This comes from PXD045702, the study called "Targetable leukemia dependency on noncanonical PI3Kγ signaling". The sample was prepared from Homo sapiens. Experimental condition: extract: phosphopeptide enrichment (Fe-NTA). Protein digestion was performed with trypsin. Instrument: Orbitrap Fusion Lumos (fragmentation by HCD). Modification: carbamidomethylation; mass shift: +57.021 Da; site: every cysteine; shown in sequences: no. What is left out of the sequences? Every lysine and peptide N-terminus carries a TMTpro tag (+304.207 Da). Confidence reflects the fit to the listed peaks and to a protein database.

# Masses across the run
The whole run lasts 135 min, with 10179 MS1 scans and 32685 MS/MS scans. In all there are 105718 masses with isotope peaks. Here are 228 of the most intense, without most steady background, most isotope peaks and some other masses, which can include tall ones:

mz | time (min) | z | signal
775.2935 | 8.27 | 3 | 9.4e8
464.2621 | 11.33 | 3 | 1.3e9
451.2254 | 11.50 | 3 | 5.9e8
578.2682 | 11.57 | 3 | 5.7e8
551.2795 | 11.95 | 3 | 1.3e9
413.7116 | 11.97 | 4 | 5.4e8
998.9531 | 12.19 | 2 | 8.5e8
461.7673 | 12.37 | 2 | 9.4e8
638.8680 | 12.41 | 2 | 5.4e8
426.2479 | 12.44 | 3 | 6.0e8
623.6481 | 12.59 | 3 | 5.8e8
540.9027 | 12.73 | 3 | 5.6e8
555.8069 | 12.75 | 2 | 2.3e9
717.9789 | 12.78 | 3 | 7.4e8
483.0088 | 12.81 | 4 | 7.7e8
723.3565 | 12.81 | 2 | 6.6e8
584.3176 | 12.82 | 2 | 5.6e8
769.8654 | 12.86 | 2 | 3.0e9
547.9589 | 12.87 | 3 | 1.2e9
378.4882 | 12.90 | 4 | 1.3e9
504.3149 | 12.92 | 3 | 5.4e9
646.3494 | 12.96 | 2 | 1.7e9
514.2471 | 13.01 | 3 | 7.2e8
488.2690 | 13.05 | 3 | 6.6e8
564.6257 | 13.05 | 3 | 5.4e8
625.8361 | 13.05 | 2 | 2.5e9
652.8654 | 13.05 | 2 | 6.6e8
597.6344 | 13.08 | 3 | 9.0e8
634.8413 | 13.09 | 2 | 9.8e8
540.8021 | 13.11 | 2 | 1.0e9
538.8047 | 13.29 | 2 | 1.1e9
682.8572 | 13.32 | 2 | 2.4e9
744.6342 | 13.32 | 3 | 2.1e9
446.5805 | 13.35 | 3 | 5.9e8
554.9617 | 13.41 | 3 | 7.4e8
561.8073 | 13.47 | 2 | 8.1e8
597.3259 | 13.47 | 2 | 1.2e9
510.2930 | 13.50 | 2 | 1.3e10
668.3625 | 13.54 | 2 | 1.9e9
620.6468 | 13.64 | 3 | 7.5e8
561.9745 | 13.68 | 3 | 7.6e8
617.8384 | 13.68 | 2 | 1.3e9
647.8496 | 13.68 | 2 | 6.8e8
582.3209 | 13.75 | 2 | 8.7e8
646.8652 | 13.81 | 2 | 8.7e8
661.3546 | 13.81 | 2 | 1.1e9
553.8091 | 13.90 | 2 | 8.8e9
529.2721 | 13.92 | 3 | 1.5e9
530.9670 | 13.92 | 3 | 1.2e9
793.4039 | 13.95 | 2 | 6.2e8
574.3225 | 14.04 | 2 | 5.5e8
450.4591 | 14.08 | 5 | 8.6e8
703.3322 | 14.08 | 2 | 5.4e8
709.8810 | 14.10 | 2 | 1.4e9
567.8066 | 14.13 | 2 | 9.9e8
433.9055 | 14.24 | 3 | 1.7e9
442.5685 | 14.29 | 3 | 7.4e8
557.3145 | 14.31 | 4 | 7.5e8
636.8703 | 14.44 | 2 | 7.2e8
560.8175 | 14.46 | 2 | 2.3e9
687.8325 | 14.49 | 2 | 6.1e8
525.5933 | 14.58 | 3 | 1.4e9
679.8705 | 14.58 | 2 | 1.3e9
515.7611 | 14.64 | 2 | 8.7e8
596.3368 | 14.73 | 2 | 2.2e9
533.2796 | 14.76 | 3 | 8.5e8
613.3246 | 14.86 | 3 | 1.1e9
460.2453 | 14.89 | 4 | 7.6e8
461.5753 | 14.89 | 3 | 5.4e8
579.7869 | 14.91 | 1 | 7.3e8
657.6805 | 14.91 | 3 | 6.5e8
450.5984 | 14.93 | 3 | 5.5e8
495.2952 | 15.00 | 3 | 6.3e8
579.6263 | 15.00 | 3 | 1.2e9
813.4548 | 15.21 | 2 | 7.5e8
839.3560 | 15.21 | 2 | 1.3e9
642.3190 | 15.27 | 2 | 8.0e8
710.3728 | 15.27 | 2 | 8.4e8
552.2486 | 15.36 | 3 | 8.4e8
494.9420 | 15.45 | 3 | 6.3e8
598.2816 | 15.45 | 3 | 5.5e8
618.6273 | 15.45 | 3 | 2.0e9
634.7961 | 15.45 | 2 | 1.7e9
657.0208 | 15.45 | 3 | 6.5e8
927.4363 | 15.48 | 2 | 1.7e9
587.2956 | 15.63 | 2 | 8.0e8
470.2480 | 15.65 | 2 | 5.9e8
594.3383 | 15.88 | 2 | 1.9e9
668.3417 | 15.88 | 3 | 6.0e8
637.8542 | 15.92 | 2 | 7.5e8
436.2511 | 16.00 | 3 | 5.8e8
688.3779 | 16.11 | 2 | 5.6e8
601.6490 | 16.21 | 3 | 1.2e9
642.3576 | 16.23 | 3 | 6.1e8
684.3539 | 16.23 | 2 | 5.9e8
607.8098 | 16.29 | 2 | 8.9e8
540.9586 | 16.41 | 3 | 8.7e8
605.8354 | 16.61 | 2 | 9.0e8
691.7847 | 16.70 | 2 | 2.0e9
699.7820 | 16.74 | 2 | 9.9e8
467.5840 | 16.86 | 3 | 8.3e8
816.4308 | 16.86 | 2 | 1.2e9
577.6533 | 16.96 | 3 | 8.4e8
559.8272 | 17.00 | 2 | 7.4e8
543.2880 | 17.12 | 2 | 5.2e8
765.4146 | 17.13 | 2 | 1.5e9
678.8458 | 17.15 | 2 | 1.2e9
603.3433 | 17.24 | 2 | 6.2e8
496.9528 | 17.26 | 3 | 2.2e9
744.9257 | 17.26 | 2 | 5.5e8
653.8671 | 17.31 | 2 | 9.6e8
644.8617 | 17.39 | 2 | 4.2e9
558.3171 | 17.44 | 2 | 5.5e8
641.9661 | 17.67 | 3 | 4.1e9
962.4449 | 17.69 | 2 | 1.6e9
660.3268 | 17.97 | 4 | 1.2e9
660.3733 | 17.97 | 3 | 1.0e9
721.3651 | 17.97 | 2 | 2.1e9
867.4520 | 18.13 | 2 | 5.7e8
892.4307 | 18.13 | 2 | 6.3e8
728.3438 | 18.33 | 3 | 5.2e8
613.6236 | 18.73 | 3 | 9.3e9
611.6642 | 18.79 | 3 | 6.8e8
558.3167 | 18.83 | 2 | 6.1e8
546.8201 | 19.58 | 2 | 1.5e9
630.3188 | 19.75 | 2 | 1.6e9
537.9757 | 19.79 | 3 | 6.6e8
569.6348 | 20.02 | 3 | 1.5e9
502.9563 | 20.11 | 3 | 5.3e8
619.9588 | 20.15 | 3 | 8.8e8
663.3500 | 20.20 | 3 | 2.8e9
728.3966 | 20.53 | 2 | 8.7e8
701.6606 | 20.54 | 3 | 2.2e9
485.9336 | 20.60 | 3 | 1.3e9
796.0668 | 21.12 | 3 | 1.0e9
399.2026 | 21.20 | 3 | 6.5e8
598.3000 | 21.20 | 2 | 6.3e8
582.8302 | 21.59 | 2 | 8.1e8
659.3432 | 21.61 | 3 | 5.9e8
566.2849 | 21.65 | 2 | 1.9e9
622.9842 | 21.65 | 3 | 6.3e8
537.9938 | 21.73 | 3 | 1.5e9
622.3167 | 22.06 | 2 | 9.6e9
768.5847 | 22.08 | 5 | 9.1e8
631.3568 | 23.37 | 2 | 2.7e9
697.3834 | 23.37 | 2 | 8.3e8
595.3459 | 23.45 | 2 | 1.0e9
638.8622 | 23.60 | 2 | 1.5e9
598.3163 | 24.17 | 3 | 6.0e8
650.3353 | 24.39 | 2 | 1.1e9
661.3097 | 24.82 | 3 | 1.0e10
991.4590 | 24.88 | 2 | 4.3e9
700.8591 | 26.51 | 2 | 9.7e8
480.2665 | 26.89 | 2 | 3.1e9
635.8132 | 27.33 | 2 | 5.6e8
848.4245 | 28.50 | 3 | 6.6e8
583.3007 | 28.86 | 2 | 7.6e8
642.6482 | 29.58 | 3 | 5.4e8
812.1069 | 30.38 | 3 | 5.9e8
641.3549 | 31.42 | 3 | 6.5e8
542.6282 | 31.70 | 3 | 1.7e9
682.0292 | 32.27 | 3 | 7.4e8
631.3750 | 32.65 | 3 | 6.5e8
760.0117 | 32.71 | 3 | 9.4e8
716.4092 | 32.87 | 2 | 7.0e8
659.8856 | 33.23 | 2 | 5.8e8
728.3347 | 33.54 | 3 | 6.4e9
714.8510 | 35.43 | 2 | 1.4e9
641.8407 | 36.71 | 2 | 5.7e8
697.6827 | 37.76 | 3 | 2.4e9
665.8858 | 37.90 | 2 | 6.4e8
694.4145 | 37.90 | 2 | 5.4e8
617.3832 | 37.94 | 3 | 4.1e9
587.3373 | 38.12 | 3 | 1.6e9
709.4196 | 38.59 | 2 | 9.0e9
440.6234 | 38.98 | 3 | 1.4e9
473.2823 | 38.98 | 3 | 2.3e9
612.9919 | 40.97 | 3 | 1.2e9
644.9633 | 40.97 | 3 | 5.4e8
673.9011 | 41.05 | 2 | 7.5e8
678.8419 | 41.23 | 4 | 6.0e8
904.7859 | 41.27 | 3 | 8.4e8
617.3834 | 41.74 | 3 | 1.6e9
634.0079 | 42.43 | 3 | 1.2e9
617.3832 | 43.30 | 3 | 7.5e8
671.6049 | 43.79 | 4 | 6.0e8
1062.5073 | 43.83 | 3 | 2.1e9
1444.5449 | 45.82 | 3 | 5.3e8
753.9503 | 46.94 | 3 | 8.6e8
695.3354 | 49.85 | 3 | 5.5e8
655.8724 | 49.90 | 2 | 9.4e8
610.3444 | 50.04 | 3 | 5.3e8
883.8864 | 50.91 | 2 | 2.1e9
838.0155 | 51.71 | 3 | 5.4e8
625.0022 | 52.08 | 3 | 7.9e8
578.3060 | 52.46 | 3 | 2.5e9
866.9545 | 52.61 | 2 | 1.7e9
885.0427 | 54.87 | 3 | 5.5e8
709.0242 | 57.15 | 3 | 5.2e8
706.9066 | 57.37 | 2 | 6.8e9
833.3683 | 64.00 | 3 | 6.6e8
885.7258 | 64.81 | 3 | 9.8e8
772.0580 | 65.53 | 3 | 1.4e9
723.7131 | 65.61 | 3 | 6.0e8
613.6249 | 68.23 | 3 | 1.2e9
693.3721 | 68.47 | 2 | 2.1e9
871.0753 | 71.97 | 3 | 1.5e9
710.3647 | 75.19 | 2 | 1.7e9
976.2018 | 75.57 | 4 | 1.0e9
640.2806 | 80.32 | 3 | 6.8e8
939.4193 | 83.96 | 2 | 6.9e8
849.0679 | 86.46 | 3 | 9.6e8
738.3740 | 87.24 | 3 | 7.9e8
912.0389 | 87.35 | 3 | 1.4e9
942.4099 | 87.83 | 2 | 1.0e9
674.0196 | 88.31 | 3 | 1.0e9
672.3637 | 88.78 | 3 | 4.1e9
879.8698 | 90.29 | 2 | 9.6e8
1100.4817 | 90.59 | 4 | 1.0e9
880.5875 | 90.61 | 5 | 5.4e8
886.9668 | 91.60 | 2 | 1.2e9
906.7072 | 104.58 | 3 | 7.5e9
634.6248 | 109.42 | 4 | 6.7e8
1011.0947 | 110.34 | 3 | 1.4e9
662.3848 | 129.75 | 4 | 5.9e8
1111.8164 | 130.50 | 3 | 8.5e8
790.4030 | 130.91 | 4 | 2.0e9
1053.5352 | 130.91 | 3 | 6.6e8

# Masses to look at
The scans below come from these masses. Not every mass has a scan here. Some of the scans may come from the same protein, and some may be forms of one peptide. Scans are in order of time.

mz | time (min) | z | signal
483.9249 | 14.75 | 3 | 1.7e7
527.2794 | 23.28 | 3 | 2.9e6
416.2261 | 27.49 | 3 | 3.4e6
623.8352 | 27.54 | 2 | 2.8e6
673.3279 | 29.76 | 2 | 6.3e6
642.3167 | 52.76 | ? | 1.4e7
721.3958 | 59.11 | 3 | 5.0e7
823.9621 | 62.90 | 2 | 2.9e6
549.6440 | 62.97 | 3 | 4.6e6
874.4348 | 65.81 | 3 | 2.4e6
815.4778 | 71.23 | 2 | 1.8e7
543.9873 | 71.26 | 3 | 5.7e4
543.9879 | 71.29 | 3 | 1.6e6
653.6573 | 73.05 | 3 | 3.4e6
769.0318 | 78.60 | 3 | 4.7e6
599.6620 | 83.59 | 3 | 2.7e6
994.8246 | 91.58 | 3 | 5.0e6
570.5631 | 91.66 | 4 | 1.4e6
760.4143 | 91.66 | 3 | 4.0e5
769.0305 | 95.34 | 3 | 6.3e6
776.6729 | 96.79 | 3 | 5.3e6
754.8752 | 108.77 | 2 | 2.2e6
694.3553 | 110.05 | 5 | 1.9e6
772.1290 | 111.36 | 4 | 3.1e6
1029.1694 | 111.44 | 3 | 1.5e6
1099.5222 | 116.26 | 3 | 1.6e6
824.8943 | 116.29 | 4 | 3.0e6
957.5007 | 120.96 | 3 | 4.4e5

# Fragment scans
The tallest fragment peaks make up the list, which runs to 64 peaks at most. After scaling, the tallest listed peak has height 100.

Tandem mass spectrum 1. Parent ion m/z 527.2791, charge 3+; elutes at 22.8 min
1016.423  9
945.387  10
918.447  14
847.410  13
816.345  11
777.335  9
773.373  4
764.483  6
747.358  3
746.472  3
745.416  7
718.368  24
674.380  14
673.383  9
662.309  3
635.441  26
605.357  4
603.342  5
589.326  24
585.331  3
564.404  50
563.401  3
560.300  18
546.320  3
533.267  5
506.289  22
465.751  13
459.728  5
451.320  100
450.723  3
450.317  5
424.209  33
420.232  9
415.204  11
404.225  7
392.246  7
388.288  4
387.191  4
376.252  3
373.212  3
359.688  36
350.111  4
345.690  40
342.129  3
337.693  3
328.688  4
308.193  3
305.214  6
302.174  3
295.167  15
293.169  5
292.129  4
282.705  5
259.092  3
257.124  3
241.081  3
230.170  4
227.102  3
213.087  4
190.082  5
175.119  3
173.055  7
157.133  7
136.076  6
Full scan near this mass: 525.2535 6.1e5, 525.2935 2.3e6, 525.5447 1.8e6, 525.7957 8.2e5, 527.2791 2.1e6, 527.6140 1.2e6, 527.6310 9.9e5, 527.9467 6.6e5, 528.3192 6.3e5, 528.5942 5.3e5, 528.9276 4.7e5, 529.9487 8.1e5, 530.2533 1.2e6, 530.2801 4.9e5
Best candidate: SNT[Phospho]EEALK
Reliability: secure, 99%
From: A-kinase anchor protein 13 (AKAP13, Q12802)
What each peak is:
* 241.08 = EE-H2O internal
* 259.09 = EE internal
* 282.71 = y2++
* 305.21 = whole tag
* 392.25 = b1
* 451.32 = y1
* 506.29 = b2
* 564.40 = y2
* 589.33 = b3-H3PO4
* 635.44 = y3
* 718.37 = b4-H3PO4
* 746.47 = y4-H2O
* 764.48 = y4
* 816.35 = b4
* 847.41 = b5-H3PO4
* 918.45 = b6-H3PO4
* 945.39 = b5
* 1016.42 = b6

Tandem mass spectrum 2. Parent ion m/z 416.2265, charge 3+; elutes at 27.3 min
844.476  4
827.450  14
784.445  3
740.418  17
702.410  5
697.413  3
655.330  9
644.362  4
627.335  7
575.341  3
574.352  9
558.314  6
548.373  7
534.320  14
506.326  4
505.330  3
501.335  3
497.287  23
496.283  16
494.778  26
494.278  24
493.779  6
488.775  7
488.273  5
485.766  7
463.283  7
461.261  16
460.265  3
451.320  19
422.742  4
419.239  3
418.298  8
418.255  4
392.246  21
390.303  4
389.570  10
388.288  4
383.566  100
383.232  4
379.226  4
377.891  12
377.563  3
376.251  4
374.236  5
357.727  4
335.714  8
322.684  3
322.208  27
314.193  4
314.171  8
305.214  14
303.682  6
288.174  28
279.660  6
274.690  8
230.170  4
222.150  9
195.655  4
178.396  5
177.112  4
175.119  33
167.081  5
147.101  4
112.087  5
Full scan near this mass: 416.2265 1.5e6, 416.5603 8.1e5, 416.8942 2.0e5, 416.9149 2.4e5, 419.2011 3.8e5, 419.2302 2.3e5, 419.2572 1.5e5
Best candidate: SLS[Phospho]PFRR
Reliability: secure, 98%
From: A-kinase anchor protein 13 (AKAP13, Q12802)
What each peak is:
* 112.09 = immonium R-NH3
* 175.12 = y1
* 279.66 = y4-NH3++
* 288.17 = y4++
* 305.21 = whole tag
* 314.19 = y2-NH3
* 322.68 = y5-H3PO4++
* 379.23 = y6-H3PO4++
* 383.57 = p-H3PO4+++
* 392.25 = b1
* 461.26 = y3-NH3
* 505.33 = b2
* 558.31 = y4-NH3
* 574.35 = b3-H3PO4
* 575.34 = y4
* 644.36 = y5-H3PO4

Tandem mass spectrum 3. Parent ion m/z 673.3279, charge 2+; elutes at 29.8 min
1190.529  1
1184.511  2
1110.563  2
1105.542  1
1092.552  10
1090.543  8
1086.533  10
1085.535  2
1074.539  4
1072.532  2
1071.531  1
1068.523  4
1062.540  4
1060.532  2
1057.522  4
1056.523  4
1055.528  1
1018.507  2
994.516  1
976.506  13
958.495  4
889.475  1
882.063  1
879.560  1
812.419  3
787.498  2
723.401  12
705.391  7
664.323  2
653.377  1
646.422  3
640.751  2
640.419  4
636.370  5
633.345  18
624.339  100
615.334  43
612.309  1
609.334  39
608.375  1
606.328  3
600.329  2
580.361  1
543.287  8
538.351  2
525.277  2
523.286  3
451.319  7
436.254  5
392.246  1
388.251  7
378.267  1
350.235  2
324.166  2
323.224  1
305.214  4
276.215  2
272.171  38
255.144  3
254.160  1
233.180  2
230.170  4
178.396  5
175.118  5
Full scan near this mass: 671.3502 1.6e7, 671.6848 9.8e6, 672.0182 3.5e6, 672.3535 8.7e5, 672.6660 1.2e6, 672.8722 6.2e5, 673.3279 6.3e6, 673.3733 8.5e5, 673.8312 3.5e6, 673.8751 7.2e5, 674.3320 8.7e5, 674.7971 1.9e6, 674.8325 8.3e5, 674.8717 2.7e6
Best candidate: MSLSPSS[Phospho]PR
Reliability: favoured, 70%
Also possible: MSLS[Phospho]PSSPR, outside chance, 25%
The fragments leave the site open.
From: Ankyrin repeat and LEM domain-containing protein 2 (ANKLE2, Q86XL3)
What each peak is under the best match:
* 175.12 = y1
* 254.16 = y2-H2O
* 255.14 = y2-NH3
* 272.17 = y2
* 305.21 = whole tag
* 436.25 = b1
* 523.29 = b2
* 525.28 = y5-H3PO4
* 608.38 = a3
* 612.31 = y6-H3PO4
* 624.34 = p-H3PO4++
* 636.37 = b3
* 664.32 = p-H2O++
* 705.39 = b4-H2O
* 723.40 = b4
* 812.42 = y8-H3PO4
* 889.48 = b6-H2O
* 976.51 = b7-H3PO4

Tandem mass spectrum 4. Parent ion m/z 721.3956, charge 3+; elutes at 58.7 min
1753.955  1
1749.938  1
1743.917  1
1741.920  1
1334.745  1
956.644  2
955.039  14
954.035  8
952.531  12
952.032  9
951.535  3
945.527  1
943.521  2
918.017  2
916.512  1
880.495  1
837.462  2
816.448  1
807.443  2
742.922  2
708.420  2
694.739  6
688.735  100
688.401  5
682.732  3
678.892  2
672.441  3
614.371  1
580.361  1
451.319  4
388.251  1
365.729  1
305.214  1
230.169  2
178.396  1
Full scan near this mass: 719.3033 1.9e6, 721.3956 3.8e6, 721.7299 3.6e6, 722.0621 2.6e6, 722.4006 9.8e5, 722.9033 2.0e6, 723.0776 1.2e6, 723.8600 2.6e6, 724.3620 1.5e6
Best candidate: S[Phospho]LSRPSSLIEQEK
Reliability: uncertain, 60%
Also possible: SLS[Phospho]RPSSLIEQEK, outside chance, 30%
The fragments leave the site open.
From: A-kinase anchor protein 13 (AKAP13, Q12802)
What each peak is under the best match:
* 305.21 = whole tag
* 365.73 = b4-H3PO4++
* 451.32 = y1
* 580.36 = y2
* 614.37 = b9-H3PO4++
* 678.89 = b10-H3PO4++
* 688.74 = p-H3PO4+++
* 708.42 = y3
* 742.92 = b11-H3PO4++
* 807.44 = b12-H3PO4++
* 837.46 = y4
* 1334.75 = y9

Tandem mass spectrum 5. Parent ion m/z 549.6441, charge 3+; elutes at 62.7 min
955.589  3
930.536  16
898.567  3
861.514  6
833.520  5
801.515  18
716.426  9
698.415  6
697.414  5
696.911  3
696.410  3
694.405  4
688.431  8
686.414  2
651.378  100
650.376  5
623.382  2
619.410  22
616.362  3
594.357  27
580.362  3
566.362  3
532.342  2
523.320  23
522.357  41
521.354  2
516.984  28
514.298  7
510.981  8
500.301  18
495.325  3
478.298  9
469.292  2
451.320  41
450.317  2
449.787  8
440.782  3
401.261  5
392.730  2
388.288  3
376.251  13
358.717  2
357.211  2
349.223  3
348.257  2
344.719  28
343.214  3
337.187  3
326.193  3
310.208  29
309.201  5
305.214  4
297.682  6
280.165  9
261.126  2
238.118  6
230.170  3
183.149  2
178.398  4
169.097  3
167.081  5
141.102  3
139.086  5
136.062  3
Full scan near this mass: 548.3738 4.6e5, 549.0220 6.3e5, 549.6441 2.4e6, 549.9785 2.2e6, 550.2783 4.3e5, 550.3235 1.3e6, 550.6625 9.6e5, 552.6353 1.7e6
Best candidate: AFAGPLS[Phospho]PAK
Reliability: secure, 99%
From: Ankyrin repeat and LEM domain-containing protein 2 (ANKLE2, Q86XL3)
What each peak is:
* 141.10 = PA-CO internal
* 169.10 = PA internal
* 305.21 = whole tag
* 310.21 = y3++
* 344.72 = y4-H3PO4++
* 348.26 = a1
* 376.25 = b1
* 401.26 = y5-H3PO4++
* 449.79 = y6-H3PO4++
* 451.32 = y1
* 478.30 = y7-H3PO4++
* 495.33 = a2
* 516.98 = p-H3PO4+++
* 522.36 = y2
* 523.32 = b2
* 566.36 = a3
* 594.36 = b3
* 619.41 = y3
* 623.38 = a4
* 651.38 = b4
* 688.43 = y4-H3PO4
* 801.52 = y5-H3PO4
* 833.52 = a6
* 861.51 = b6
* 898.57 = y6-H3PO4
* 930.54 = b7-H3PO4
* 955.59 = y7-H3PO4

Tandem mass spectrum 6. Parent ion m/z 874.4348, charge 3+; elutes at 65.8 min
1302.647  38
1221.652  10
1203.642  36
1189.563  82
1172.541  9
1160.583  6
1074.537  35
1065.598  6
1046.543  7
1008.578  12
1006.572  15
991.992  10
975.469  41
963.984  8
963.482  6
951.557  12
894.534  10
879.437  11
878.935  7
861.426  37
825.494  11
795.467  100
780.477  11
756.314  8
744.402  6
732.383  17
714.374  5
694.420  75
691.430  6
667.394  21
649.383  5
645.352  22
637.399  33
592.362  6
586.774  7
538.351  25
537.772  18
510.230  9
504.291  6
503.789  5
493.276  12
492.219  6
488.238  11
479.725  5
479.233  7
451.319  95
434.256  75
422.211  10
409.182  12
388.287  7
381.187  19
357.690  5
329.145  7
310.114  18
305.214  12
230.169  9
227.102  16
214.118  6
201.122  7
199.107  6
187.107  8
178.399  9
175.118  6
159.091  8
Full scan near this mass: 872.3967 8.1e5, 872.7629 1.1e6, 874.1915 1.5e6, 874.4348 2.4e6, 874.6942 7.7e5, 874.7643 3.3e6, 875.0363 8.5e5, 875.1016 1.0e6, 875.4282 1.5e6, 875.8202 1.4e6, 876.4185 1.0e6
Best candidate: EPNSENVDISS[Phospho]GGGVTGWK
Reliability: favoured, 65%
Also possible: EPNSENVDIS[Phospho]SGGGVTGWK, outside chance, 25%
The fragments leave the site open.
From: Ras-related protein Rab-10 (RAB10, P61026)
What each peak is under the best match:
* 159.09 = immonium W
* 201.12 = IS internal
* 214.12 = NV internal
* 305.21 = whole tag
* 329.15 = NVD internal
* 434.26 = b1
* 451.32 = y1
* 637.40 = y2
* 645.35 = b3
* 694.42 = y3
* 714.37 = b4-H2O
* 732.38 = b4
* 795.47 = y4
* 861.43 = b5
* 894.53 = y5
* 951.56 = y6
* 975.47 = b6
* 1008.58 = y7
* 1046.54 = a7
* 1065.60 = y8
* 1074.54 = b7
* 1172.54 = b8-NH3
* 1189.56 = b8
* 1221.65 = y10-H3PO4
* 1302.65 = b9

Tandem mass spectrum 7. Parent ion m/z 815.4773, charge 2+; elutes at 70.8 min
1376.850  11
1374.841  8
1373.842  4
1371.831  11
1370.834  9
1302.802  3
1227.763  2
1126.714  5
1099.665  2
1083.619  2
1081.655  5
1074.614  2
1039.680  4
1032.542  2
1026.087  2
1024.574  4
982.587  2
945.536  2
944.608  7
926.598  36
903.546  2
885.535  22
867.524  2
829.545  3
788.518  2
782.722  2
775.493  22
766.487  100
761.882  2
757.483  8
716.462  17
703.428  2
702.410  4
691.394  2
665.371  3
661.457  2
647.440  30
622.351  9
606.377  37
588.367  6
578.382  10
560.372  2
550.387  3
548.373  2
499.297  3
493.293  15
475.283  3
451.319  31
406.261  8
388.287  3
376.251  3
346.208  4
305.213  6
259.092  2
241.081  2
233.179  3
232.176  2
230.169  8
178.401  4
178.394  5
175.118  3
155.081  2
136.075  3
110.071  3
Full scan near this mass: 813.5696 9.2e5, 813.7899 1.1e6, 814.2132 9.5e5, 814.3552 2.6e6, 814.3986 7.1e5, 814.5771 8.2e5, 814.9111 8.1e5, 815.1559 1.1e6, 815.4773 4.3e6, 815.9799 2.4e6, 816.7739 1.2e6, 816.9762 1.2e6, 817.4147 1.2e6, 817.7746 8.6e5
Best candidate: TSLPLS[Phospho]PVK
Reliability: secure, 99%
From: Ankyrin repeat and LEM domain-containing protein 2 (ANKLE2, Q86XL3)
What each peak is:
* 305.21 = whole tag
* 406.26 = b1
* 451.32 = y1
* 475.28 = b2-H2O
* 493.29 = b2
* 550.39 = y2
* 578.38 = a3
* 588.37 = b3-H2O
* 606.38 = b3
* 647.44 = y3
* 703.43 = b4
* 716.46 = y4-H3PO4
* 766.49 = p-H3PO4++
* 829.55 = y5-H3PO4
* 885.54 = b6-H3PO4
* 926.60 = y6-H3PO4
* 982.59 = b7-H3PO4
* 1024.57 = y6
* 1039.68 = y7-H3PO4
* 1081.66 = b8-H3PO4
* 1126.71 = y8-H3PO4

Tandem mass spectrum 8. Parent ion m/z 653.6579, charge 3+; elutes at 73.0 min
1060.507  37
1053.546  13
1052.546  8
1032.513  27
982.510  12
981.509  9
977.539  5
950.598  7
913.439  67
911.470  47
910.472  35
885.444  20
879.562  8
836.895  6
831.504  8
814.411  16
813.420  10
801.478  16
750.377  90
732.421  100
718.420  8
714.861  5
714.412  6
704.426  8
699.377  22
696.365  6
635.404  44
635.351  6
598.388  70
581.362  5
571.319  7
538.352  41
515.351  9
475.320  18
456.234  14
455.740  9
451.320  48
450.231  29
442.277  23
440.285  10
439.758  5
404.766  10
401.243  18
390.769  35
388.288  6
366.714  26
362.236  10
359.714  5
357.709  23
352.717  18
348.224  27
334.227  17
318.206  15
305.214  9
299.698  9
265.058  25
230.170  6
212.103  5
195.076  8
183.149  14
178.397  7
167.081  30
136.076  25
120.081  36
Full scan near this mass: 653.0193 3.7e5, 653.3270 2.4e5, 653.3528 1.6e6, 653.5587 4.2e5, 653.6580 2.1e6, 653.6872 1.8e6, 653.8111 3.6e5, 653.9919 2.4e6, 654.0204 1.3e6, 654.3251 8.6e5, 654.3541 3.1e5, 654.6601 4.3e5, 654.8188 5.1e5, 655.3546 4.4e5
Best candidate: GICDYFPS[Phospho]PSK
Reliability: secure, 99%
From: Ankyrin repeat and LEM domain-containing protein 2 (ANKLE2, Q86XL3)
What each peak is:
* 120.08 = immonium F
* 136.08 = immonium Y
* 305.21 = whole tag
* 318.21 = y3++
* 352.72 = y4-H3PO4++
* 362.24 = b1
* 401.24 = y5-H3PO4++
* 450.23 = y5++
* 451.32 = y1
* 475.32 = b2
* 538.35 = y2
* 635.35 = b3
* 635.40 = y3
* 704.43 = y4-H3PO4
* 750.38 = b4
* 801.48 = y5-H3PO4
* 885.44 = a5
* 913.44 = b5
* 1032.51 = a6
* 1060.51 = b6

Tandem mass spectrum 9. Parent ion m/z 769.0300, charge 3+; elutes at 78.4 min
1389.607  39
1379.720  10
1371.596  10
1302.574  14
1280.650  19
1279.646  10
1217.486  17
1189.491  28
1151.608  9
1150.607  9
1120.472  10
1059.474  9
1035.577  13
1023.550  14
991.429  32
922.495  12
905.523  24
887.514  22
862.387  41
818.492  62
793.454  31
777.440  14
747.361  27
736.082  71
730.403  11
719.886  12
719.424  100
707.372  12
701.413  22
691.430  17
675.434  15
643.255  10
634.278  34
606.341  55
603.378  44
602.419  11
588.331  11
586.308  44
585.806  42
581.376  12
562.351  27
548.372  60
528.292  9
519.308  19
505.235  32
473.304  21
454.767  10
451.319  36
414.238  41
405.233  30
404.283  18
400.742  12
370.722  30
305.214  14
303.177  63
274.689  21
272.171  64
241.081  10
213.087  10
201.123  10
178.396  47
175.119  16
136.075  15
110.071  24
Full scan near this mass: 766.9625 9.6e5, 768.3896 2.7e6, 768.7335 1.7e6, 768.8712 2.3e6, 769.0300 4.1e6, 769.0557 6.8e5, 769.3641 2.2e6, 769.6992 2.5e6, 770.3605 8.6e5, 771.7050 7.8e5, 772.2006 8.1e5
Best candidate: VDSLVSLS[Phospho]EEDLESDQR
Reliability: secure, 99%
From: A-kinase anchor protein 13 (AKAP13, Q12802)
What each peak is:
* 175.12 = y1
* 201.12 = SL internal
* 303.18 = y2
* 305.21 = whole tag
* 404.28 = b1
* 505.24 = y4
* 519.31 = b2
* 588.33 = b3-H2O
* 606.34 = b3
* 634.28 = y5
* 691.43 = a4
* 701.41 = b4-H2O
* 719.42 = b4
* 747.36 = y6
* 818.49 = b5
* 862.39 = y7
* 887.51 = b6-H2O
* 905.52 = b6
* 991.43 = y8
* 1120.47 = y9
* 1189.49 = y10-H3PO4
* 1302.57 = y11-H3PO4
* 1389.61 = y12-H3PO4

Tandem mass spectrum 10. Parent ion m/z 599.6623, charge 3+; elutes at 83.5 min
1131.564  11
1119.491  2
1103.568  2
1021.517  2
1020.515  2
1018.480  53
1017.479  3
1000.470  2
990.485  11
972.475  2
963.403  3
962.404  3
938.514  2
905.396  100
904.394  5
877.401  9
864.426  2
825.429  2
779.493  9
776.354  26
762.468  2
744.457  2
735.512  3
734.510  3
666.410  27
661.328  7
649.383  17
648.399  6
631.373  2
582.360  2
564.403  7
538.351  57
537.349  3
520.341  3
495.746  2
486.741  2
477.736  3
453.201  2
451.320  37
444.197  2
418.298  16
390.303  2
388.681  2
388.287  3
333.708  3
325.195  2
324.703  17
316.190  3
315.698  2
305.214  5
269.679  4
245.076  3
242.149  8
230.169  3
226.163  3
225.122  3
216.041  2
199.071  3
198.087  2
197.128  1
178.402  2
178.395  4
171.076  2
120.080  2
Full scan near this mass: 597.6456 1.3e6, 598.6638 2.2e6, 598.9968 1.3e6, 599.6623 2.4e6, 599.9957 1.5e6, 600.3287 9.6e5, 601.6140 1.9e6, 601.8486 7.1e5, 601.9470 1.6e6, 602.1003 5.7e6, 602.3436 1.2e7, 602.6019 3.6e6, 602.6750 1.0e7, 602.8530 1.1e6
Best candidate: IY[Phospho]DEILQSK
Reliability: secure, 99%
From: SLAM family member 5 (CD84, Q9UIB8)
What each peak is:
* 216.04 = immonium Y(ph)
* 226.16 = y1++
* 242.15 = LQ internal
* 245.08 = DE internal
* 269.68 = y2++
* 305.21 = whole tag
* 324.70 = y3-H2O++
* 325.20 = y3-NH3++
* 333.71 = y3++
* 390.30 = a1
* 418.30 = b1
* 451.32 = y1
* 520.34 = y2-H2O
* 538.35 = y2
* 648.40 = y3-H2O
* 649.38 = y3-NH3
* 661.33 = b2
* 666.41 = y3
* 762.47 = y4-NH3
* 776.35 = b3
* 779.49 = y4
* 877.40 = a4
* 905.40 = b4
* 990.49 = a5
* 1000.47 = b5-H2O
* 1018.48 = b5
* 1103.57 = a6
* 1131.56 = b6

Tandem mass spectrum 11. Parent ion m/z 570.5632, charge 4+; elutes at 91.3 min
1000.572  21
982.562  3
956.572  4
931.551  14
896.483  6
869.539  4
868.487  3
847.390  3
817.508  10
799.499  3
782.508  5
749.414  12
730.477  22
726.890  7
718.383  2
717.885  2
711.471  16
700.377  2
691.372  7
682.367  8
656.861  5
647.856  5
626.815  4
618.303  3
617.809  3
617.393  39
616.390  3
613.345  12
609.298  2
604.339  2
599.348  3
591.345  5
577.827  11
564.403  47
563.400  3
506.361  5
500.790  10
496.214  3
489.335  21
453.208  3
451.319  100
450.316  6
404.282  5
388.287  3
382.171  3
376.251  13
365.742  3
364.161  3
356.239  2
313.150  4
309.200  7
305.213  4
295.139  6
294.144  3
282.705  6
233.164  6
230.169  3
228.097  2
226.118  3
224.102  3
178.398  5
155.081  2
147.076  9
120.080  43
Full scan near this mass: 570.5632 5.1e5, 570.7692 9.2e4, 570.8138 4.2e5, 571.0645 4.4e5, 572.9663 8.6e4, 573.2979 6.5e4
Best candidate: ALQLSNS[Phospho]PGASSAFLK
Reliability: secure, 99%
From: A-kinase anchor protein 13 (AKAP13, Q12802)
What each peak is:
* 120.08 = immonium F
* 155.08 = PG internal
* 226.12 = PGA internal
* 282.71 = y2++
* 305.21 = whole tag
* 313.15 = PGAS internal
* 356.24 = y3++
* 376.25 = b1
* 451.32 = y1
* 489.34 = b2
* 564.40 = y2
* 591.35 = y9++
* 617.39 = b3
* 711.47 = y3
* 730.48 = b4
* 782.51 = y4
* 799.50 = b5-H2O
* 817.51 = b5
* 869.54 = y5
* 931.55 = b6
* 956.57 = y6
* 1000.57 = b7-H3PO4

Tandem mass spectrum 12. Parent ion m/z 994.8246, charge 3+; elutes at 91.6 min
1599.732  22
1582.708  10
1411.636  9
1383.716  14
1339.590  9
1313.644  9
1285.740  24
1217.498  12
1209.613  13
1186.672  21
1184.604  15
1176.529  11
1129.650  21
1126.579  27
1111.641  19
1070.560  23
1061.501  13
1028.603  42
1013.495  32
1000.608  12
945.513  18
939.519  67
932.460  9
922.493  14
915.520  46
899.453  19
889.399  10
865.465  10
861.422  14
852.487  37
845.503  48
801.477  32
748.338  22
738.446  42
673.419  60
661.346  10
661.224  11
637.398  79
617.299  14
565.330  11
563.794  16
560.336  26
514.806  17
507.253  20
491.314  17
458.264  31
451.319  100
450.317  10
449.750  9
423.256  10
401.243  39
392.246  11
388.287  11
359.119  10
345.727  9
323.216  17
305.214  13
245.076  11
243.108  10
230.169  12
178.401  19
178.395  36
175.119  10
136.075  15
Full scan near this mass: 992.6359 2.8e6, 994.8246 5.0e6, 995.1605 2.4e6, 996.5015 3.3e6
Best candidate: SVS[Phospho]IQNITGVGNDENMSNTWK
Reliability: secure, 99%
From: A-kinase anchor protein 13 (AKAP13, Q12802)
What each peak is:
* 243.11 = QN internal
* 245.08 = DE internal
* 305.21 = whole tag
* 359.12 = NDE internal
* 392.25 = b1
* 451.32 = y1
* 491.31 = b2
* 560.34 = b3-H3PO4
* 637.40 = y2
* 673.42 = b4-H3PO4
* 738.45 = y3
* 801.48 = b5-H3PO4
* 852.49 = y4
* 899.45 = b5
* 915.52 = b6-H3PO4
* 922.49 = y5-NH3
* 939.52 = y5
* 1013.50 = b6
* 1028.60 = b7-H3PO4
* 1070.56 = y6
* 1126.58 = b7
* 1129.65 = b8-H3PO4
* 1184.60 = y7
* 1186.67 = b9-H3PO4
* 1209.61 = b8-H2O
* 1285.74 = b10-H3PO4
* 1313.64 = y8
* 1383.72 = b10
* 1411.64 = y9-NH3
* 1582.71 = y11-NH3
* 1599.73 = y11

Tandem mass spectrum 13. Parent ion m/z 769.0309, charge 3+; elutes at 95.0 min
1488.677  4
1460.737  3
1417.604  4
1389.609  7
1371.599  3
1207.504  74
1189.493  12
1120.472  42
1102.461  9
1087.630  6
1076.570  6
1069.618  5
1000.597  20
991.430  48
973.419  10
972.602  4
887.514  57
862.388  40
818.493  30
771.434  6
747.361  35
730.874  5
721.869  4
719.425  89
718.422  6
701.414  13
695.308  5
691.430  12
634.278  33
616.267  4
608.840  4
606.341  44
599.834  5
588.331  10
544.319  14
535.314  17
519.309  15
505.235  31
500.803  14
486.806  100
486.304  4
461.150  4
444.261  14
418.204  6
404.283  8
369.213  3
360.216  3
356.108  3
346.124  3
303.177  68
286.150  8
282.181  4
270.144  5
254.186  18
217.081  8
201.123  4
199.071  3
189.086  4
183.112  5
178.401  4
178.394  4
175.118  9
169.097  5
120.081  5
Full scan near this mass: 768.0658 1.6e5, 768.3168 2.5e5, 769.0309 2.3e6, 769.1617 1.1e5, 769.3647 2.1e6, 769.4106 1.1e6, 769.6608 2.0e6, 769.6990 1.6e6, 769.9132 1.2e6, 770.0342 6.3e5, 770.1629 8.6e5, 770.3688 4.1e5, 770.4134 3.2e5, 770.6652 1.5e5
Same precursor as scan 9, but 17 min later. A modification may sit on another residue here, which would move the fragments between the two sites. The peaks in common include that scan's y1, y2, y4, y5, y6, y7, y8 and y9.
Best candidate: VDSLVS[Phospho]LSEEDLESDQR
Reliability: secure, 99%
From: A-kinase anchor protein 13 (AKAP13, Q12802)
What each peak is:
* 175.12 = y1
* 183.11 = SL-H2O internal
* 189.09 = SE-CO internal
* 199.07 = SE-H2O internal
* 201.12 = SL internal
* 217.08 = SE internal
* 286.15 = y2-NH3
* 303.18 = y2
* 346.12 = SEE internal
* 404.28 = b1
* 418.20 = y3
* 461.15 = SEED internal
* 505.24 = y4
* 519.31 = b2
* 588.33 = b3-H2O
* 606.34 = b3
* 616.27 = y5-H2O
* 634.28 = y5
* 691.43 = a4
* 695.31 = y12-H3PO4++
* 701.41 = b4-H2O
* 719.43 = b4
* 747.36 = y6
* 818.49 = b5
* 862.39 = y7
* 887.51 = b6-H3PO4
* 973.42 = y8-H2O
* 991.43 = y8
* 1000.60 = b7-H3PO4
* 1087.63 = b8-H3PO4
* 1102.46 = y9-H2O
* 1120.47 = y9
* 1189.49 = y10-H2O
* 1207.50 = y10
* 1389.61 = y12-H3PO4
* 1460.74 = b11-H3PO4
* 1488.68 = y13-H3PO4

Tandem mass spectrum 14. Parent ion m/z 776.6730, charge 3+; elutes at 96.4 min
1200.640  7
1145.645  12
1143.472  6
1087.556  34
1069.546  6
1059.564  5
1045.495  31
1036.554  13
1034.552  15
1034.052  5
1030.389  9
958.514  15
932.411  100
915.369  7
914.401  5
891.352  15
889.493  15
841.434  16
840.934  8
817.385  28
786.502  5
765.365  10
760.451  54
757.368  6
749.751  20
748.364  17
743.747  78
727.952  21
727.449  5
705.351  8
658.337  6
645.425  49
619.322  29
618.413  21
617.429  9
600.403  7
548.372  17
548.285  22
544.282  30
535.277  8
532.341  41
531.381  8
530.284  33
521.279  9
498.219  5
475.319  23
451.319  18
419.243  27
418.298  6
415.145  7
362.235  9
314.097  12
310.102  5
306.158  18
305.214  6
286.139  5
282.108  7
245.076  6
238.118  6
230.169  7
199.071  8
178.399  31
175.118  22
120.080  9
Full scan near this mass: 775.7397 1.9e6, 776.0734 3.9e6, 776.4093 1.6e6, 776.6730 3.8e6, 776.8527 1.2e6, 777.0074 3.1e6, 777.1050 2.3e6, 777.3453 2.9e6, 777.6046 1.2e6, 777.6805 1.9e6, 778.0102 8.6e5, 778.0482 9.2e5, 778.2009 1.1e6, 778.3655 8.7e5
Best candidate: GIGLDES[Phospho]ELDS[Phospho]EAELMR
Reliability: secure, 99%
From: Trimethylguanosine synthase (TGS1, Q96RS0)
What each peak is:
* 175.12 = y1
* 245.08 = DE internal
* 286.14 = GLD internal
* 305.21 = whole tag
* 306.16 = y2
* 362.24 = b1
* 419.24 = y3
* 475.32 = b2
* 532.34 = b3
* 548.29 = y4
* 617.43 = a4
* 619.32 = y5
* 645.43 = b4
* 748.36 = y6
* 760.45 = b5
* 817.39 = y7-H3PO4
* 889.49 = b6
* 915.37 = y7
* 932.41 = y8-H3PO4
* 958.51 = b7-H3PO4
* 1030.39 = y8
* 1045.50 = y9-H3PO4
* 1087.56 = b8-H3PO4
* 1143.47 = y9
* 1200.64 = b9-H3PO4

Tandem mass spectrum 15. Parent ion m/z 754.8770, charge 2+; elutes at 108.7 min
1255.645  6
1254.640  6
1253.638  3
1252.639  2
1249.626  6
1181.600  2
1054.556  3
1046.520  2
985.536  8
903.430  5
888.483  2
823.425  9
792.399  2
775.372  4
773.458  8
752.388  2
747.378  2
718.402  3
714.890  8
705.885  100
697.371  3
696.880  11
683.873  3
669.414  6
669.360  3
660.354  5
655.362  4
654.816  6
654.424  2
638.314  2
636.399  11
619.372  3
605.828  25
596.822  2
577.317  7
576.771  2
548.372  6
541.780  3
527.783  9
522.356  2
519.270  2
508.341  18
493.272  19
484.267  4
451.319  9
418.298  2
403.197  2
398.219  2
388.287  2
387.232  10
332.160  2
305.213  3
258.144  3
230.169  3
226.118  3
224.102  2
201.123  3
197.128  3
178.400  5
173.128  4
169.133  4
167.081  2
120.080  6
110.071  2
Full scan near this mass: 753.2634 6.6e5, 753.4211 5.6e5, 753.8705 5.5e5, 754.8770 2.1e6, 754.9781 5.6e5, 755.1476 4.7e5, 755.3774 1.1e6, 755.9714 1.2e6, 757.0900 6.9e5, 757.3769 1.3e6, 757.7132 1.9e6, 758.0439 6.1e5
Best candidate: not identified

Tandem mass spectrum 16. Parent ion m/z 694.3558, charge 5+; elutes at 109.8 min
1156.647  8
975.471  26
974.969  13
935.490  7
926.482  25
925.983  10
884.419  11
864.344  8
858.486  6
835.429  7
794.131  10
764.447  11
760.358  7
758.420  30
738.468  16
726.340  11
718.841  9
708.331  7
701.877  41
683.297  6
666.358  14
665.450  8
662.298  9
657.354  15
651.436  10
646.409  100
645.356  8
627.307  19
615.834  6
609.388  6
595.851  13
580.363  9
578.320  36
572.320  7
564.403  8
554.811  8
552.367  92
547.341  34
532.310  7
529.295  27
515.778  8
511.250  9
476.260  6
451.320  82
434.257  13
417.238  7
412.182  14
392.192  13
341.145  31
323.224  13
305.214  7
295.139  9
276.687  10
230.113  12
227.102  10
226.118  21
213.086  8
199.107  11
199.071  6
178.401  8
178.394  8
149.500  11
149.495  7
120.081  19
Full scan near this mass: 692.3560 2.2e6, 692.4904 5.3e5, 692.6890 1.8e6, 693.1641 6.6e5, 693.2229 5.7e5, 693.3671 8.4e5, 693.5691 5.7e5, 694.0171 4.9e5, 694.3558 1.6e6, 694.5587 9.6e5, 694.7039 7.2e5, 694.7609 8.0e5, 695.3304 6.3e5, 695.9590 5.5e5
Best candidate: ELVPDQAVISDSTFSLANS[Phospho]PGSESVTK as its M+1 isotope
Reliability: uncertain, 40%
Also possible: ELVPDQAVIS[Phospho]DSTFSLANSPGSESVTK as its M+1 isotope, outside chance, 15%; ELVPDQAVISDS[Phospho]TFSLANSPGSESVTK as its M+1 isotope, outside chance, 10%; ELVPDQAVISDSTFS[Phospho]LANSPGSESVTK as its M+1 isotope, outside chance, 10%
The fragments leave the site open.
From: A-kinase anchor protein 13 (AKAP13, Q12802), if the peptide is right
What each peak is under the best match:
* 120.08 = immonium F
* 276.69 = y2++
* 305.21 = whole tag
* 341.15 = PDQ internal
* 412.18 = PDQA internal
* 434.26 = b1
* 451.32 = y1
* 511.25 = PDQAV internal
* 547.34 = b2
* 552.37 = y2
* 554.81 = y8++
* 646.41 = b3
* 651.44 = y3
* 738.47 = y4
* 858.49 = b5
* 1156.65 = b8

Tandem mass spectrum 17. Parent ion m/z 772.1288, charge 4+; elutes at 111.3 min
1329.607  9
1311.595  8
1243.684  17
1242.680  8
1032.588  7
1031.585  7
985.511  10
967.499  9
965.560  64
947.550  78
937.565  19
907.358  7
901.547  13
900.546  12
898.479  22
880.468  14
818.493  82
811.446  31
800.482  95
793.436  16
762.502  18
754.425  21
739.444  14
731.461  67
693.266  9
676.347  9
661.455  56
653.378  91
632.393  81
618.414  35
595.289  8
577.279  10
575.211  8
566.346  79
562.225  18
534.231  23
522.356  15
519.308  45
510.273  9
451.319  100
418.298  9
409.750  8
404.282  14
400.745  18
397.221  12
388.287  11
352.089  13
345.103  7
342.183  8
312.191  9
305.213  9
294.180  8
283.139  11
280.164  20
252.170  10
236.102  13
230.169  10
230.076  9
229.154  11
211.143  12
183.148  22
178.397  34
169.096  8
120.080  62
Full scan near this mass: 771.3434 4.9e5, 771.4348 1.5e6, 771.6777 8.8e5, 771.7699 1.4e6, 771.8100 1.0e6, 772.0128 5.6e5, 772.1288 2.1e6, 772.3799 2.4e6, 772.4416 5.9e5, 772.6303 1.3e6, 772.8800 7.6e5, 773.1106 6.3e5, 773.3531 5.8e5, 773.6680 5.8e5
Best candidate: VDLVSFPSS[Phospho]PIMVDNDSSGTSDK
Reliability: probable, 85%
Also possible: VDLVSFPS[Phospho]SPIMVDNDSSGTSDK, outside chance, 15%
The fragments leave the site open.
From: Trimethylguanosine synthase (TGS1, Q96RS0)
What each peak is under the best match:
* 120.08 = immonium F
* 183.15 = PI-CO internal
* 211.14 = PI internal
* 230.08 = DN internal
* 305.21 = whole tag
* 342.18 = PIM internal
* 345.10 = DND internal
* 352.09 = PSS[Phospho] internal
* 397.22 = y5-H2O++
* 404.28 = b1
* 451.32 = y1
* 519.31 = b2
* 562.23 = PSS[Phospho]PI internal
* 566.35 = y2
* 632.39 = b3
* 653.38 = y3
* 693.27 = PSS[Phospho]PIM internal
* 731.46 = b4
* 754.43 = y4
* 793.44 = y5-H2O
* 800.48 = b5-H2O
* 811.45 = y5
* 818.49 = b5
* 880.47 = y6-H2O
* 898.48 = y6
* 937.57 = a6
* 947.55 = b6-H2O
* 965.56 = b6
* 967.50 = y7-H2O
* 985.51 = y7
* 1311.60 = y10-H2O
* 1329.61 = y10

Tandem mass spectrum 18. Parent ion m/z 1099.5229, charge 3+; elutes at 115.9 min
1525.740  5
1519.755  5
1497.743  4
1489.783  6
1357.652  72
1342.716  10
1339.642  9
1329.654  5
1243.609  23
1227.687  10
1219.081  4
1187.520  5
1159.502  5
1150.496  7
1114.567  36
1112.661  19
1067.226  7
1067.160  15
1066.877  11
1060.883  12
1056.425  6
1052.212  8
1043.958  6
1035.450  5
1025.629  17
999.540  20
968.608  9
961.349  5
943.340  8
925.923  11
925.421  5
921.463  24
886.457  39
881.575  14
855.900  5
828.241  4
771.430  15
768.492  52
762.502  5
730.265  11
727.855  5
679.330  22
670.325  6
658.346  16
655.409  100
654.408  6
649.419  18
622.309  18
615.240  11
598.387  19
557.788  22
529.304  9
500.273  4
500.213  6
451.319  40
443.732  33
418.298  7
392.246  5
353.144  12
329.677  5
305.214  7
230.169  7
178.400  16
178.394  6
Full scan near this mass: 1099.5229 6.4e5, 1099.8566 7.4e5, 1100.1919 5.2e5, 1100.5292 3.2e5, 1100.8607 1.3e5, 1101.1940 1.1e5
Best candidate: SHELDIDENPAS[Phospho]DFDDSGSLLGFK
Reliability: secure, 99%
From: Trimethylguanosine synthase (TGS1, Q96RS0)
What each peak is:
* 305.21 = whole tag
* 329.68 = b3++
* 392.25 = b1
* 443.73 = b5++
* 451.32 = y1
* 500.27 = b6++
* 529.30 = b2
* 557.79 = b7++
* 598.39 = y2
* 622.31 = b8++
* 655.41 = y3
* 658.35 = b3
* 670.33 = b9-H2O++
* 679.33 = b9++
* 727.86 = b10++
* 768.49 = y4
* 771.43 = b4
* 881.58 = y5
* 886.46 = b5
* 921.46 = y15-H3PO4++
* 968.61 = y6
* 999.54 = b6
* 1025.63 = y7
* 1043.96 = b16-H3PO4++
* 1112.66 = y8
* 1114.57 = b7
* 1159.50 = b19-H3PO4++
* 1227.69 = y9
* 1243.61 = b8
* 1329.65 = a9
* 1339.64 = b9-H2O
* 1342.72 = y10
* 1357.65 = b9
* 1489.78 = y11
* 1497.74 = a11
* 1525.74 = b11

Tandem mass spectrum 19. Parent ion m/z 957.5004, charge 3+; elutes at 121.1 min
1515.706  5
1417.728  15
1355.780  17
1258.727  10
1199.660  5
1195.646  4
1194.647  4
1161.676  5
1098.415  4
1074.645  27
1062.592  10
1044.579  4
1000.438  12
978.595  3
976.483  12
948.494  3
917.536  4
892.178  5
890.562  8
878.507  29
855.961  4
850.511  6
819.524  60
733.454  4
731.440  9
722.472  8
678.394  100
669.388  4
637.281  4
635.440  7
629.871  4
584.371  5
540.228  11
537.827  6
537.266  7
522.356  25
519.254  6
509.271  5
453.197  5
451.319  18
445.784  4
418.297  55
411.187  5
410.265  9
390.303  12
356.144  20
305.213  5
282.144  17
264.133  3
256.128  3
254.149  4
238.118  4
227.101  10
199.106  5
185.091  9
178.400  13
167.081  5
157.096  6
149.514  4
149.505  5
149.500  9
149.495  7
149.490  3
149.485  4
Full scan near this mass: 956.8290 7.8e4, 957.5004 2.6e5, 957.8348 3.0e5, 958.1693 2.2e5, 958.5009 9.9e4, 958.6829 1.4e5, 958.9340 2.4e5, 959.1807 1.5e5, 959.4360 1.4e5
Best candidate: IPS[Phospho]FFPSPEEPPSPSAPSIAK
Reliability: secure, 99%
From: A-kinase anchor protein 13 (AKAP13, Q12802)
What each peak is:
* 157.10 = PS-CO internal
* 167.08 = PS-H2O internal
* 185.09 = PS internal
* 199.11 = PE-CO internal
* 227.10 = PE internal
* 238.12 = PSA-H2O internal
* 256.13 = PSA internal
* 264.13 = PSP-H2O internal
* 282.14 = PSP internal
* 305.21 = whole tag
* 356.14 = PEE internal
* 390.30 = a1
* 410.27 = y5++
* 411.19 = PSPE internal
* 418.30 = b1
* 445.78 = y6++
* 451.32 = y1
* 453.20 = PEEP internal
* 522.36 = y2
* 537.27 = PPSPSA internal
* 537.83 = y8++
* 540.23 = PSPEE internal
* 584.37 = b3-H3PO4
* 629.87 = y10++
* 635.44 = y3
* 637.28 = PSPEEP internal
* 669.39 = y11-H2O++
* 678.39 = y11++
* 722.47 = y4
* 731.44 = b4-H3PO4
* 819.52 = y5
* 855.96 = y14++
* 878.51 = b5-H3PO4
* 890.56 = y6
* 948.49 = a5
* 976.48 = b5
* 1062.59 = b7-H3PO4
* 1074.65 = y8
* 1161.68 = y9
* 1258.73 = y10
* 1355.78 = y11
* 1417.73 = b10-H3PO4
* 1515.71 = b10

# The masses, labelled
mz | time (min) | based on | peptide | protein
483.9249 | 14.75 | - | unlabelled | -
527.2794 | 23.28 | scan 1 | SNT[Phospho]EEALK | AKAP13
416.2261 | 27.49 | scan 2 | SLS[Phospho]PFRR | AKAP13
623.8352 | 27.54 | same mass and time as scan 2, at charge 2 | SLS[Phospho]PFRR | AKAP13
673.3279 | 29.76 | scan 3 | MSLSPSS[Phospho]PR (site uncertain) | ANKLE2
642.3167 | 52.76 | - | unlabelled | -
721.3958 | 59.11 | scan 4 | S[Phospho]LSRPSSLIEQEK (site uncertain) | AKAP13
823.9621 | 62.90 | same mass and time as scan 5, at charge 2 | AFAGPLS[Phospho]PAK | ANKLE2
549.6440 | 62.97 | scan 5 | AFAGPLS[Phospho]PAK | ANKLE2
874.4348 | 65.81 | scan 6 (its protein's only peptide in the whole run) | EPNSENVDISS[Phospho]GGGVTGWK (site uncertain) | RAB10 (rests on one peptide)
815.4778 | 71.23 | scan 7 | TSLPLS[Phospho]PVK | ANKLE2
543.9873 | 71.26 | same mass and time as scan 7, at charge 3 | TSLPLS[Phospho]PVK | ANKLE2
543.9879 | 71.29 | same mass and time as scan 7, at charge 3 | TSLPLS[Phospho]PVK | ANKLE2
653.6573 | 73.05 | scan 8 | GICDYFPS[Phospho]PSK | ANKLE2
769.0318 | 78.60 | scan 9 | VDSLVSLS[Phospho]EEDLESDQR | AKAP13
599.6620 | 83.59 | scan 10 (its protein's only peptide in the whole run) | IY[Phospho]DEILQSK | CD84 (rests on one peptide)
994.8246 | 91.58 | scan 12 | SVS[Phospho]IQNITGVGNDENMSNTWK | AKAP13
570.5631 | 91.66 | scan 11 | ALQLSNS[Phospho]PGASSAFLK | AKAP13
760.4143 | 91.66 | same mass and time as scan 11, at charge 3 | ALQLSNS[Phospho]PGASSAFLK | AKAP13
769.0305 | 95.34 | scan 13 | VDSLVS[Phospho]LSEEDLESDQR | AKAP13
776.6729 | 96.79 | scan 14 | GIGLDES[Phospho]ELDS[Phospho]EAELMR | TGS1
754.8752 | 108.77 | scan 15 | unlabelled | -
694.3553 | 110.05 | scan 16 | ELVPDQAVISDSTFSLANS[Phospho]PGSESVTK as its M+1 isotope (only a guess) | AKAP13, if the peptide is right
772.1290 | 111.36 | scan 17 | VDLVSFPSS[Phospho]PIMVDNDSSGTSDK (site uncertain) | TGS1
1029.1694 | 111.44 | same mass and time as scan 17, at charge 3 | VDLVSFPSS[Phospho]PIMVDNDSSGTSDK (site uncertain) | TGS1
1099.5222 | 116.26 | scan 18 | SHELDIDENPAS[Phospho]DFDDSGSLLGFK | TGS1
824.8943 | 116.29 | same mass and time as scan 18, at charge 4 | SHELDIDENPAS[Phospho]DFDDSGSLLGFK | TGS1
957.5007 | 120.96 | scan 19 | IPS[Phospho]FFPSPEEPPSPSAPSIAK | AKAP13

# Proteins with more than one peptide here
- Scans 1, 2, 4, 9, 11, 12, 13 and 19: 7 peptides of A-kinase anchor protein 13 (AKAP13, Q12802). These scans cover residues 977-992, 1557-1563, 1640-1656, 1904-1924, 2409-2416, 2561-2573 and 2697-2717 of its 2813 residues. Scan 16 may belong here too.
- Scans 3, 5, 7 and 8: 4 peptides of Ankyrin repeat and LEM domain-containing protein 2 (ANKLE2, Q86XL3). These scans cover residues 252-271, 522-531 and 801-809 of its 938 residues.
- Scans 14, 17 and 18: 3 peptides of Trimethylguanosine synthase (TGS1, Q96RS0). These scans cover residues 79-95, 290-312 and 427-450 of its 853 residues.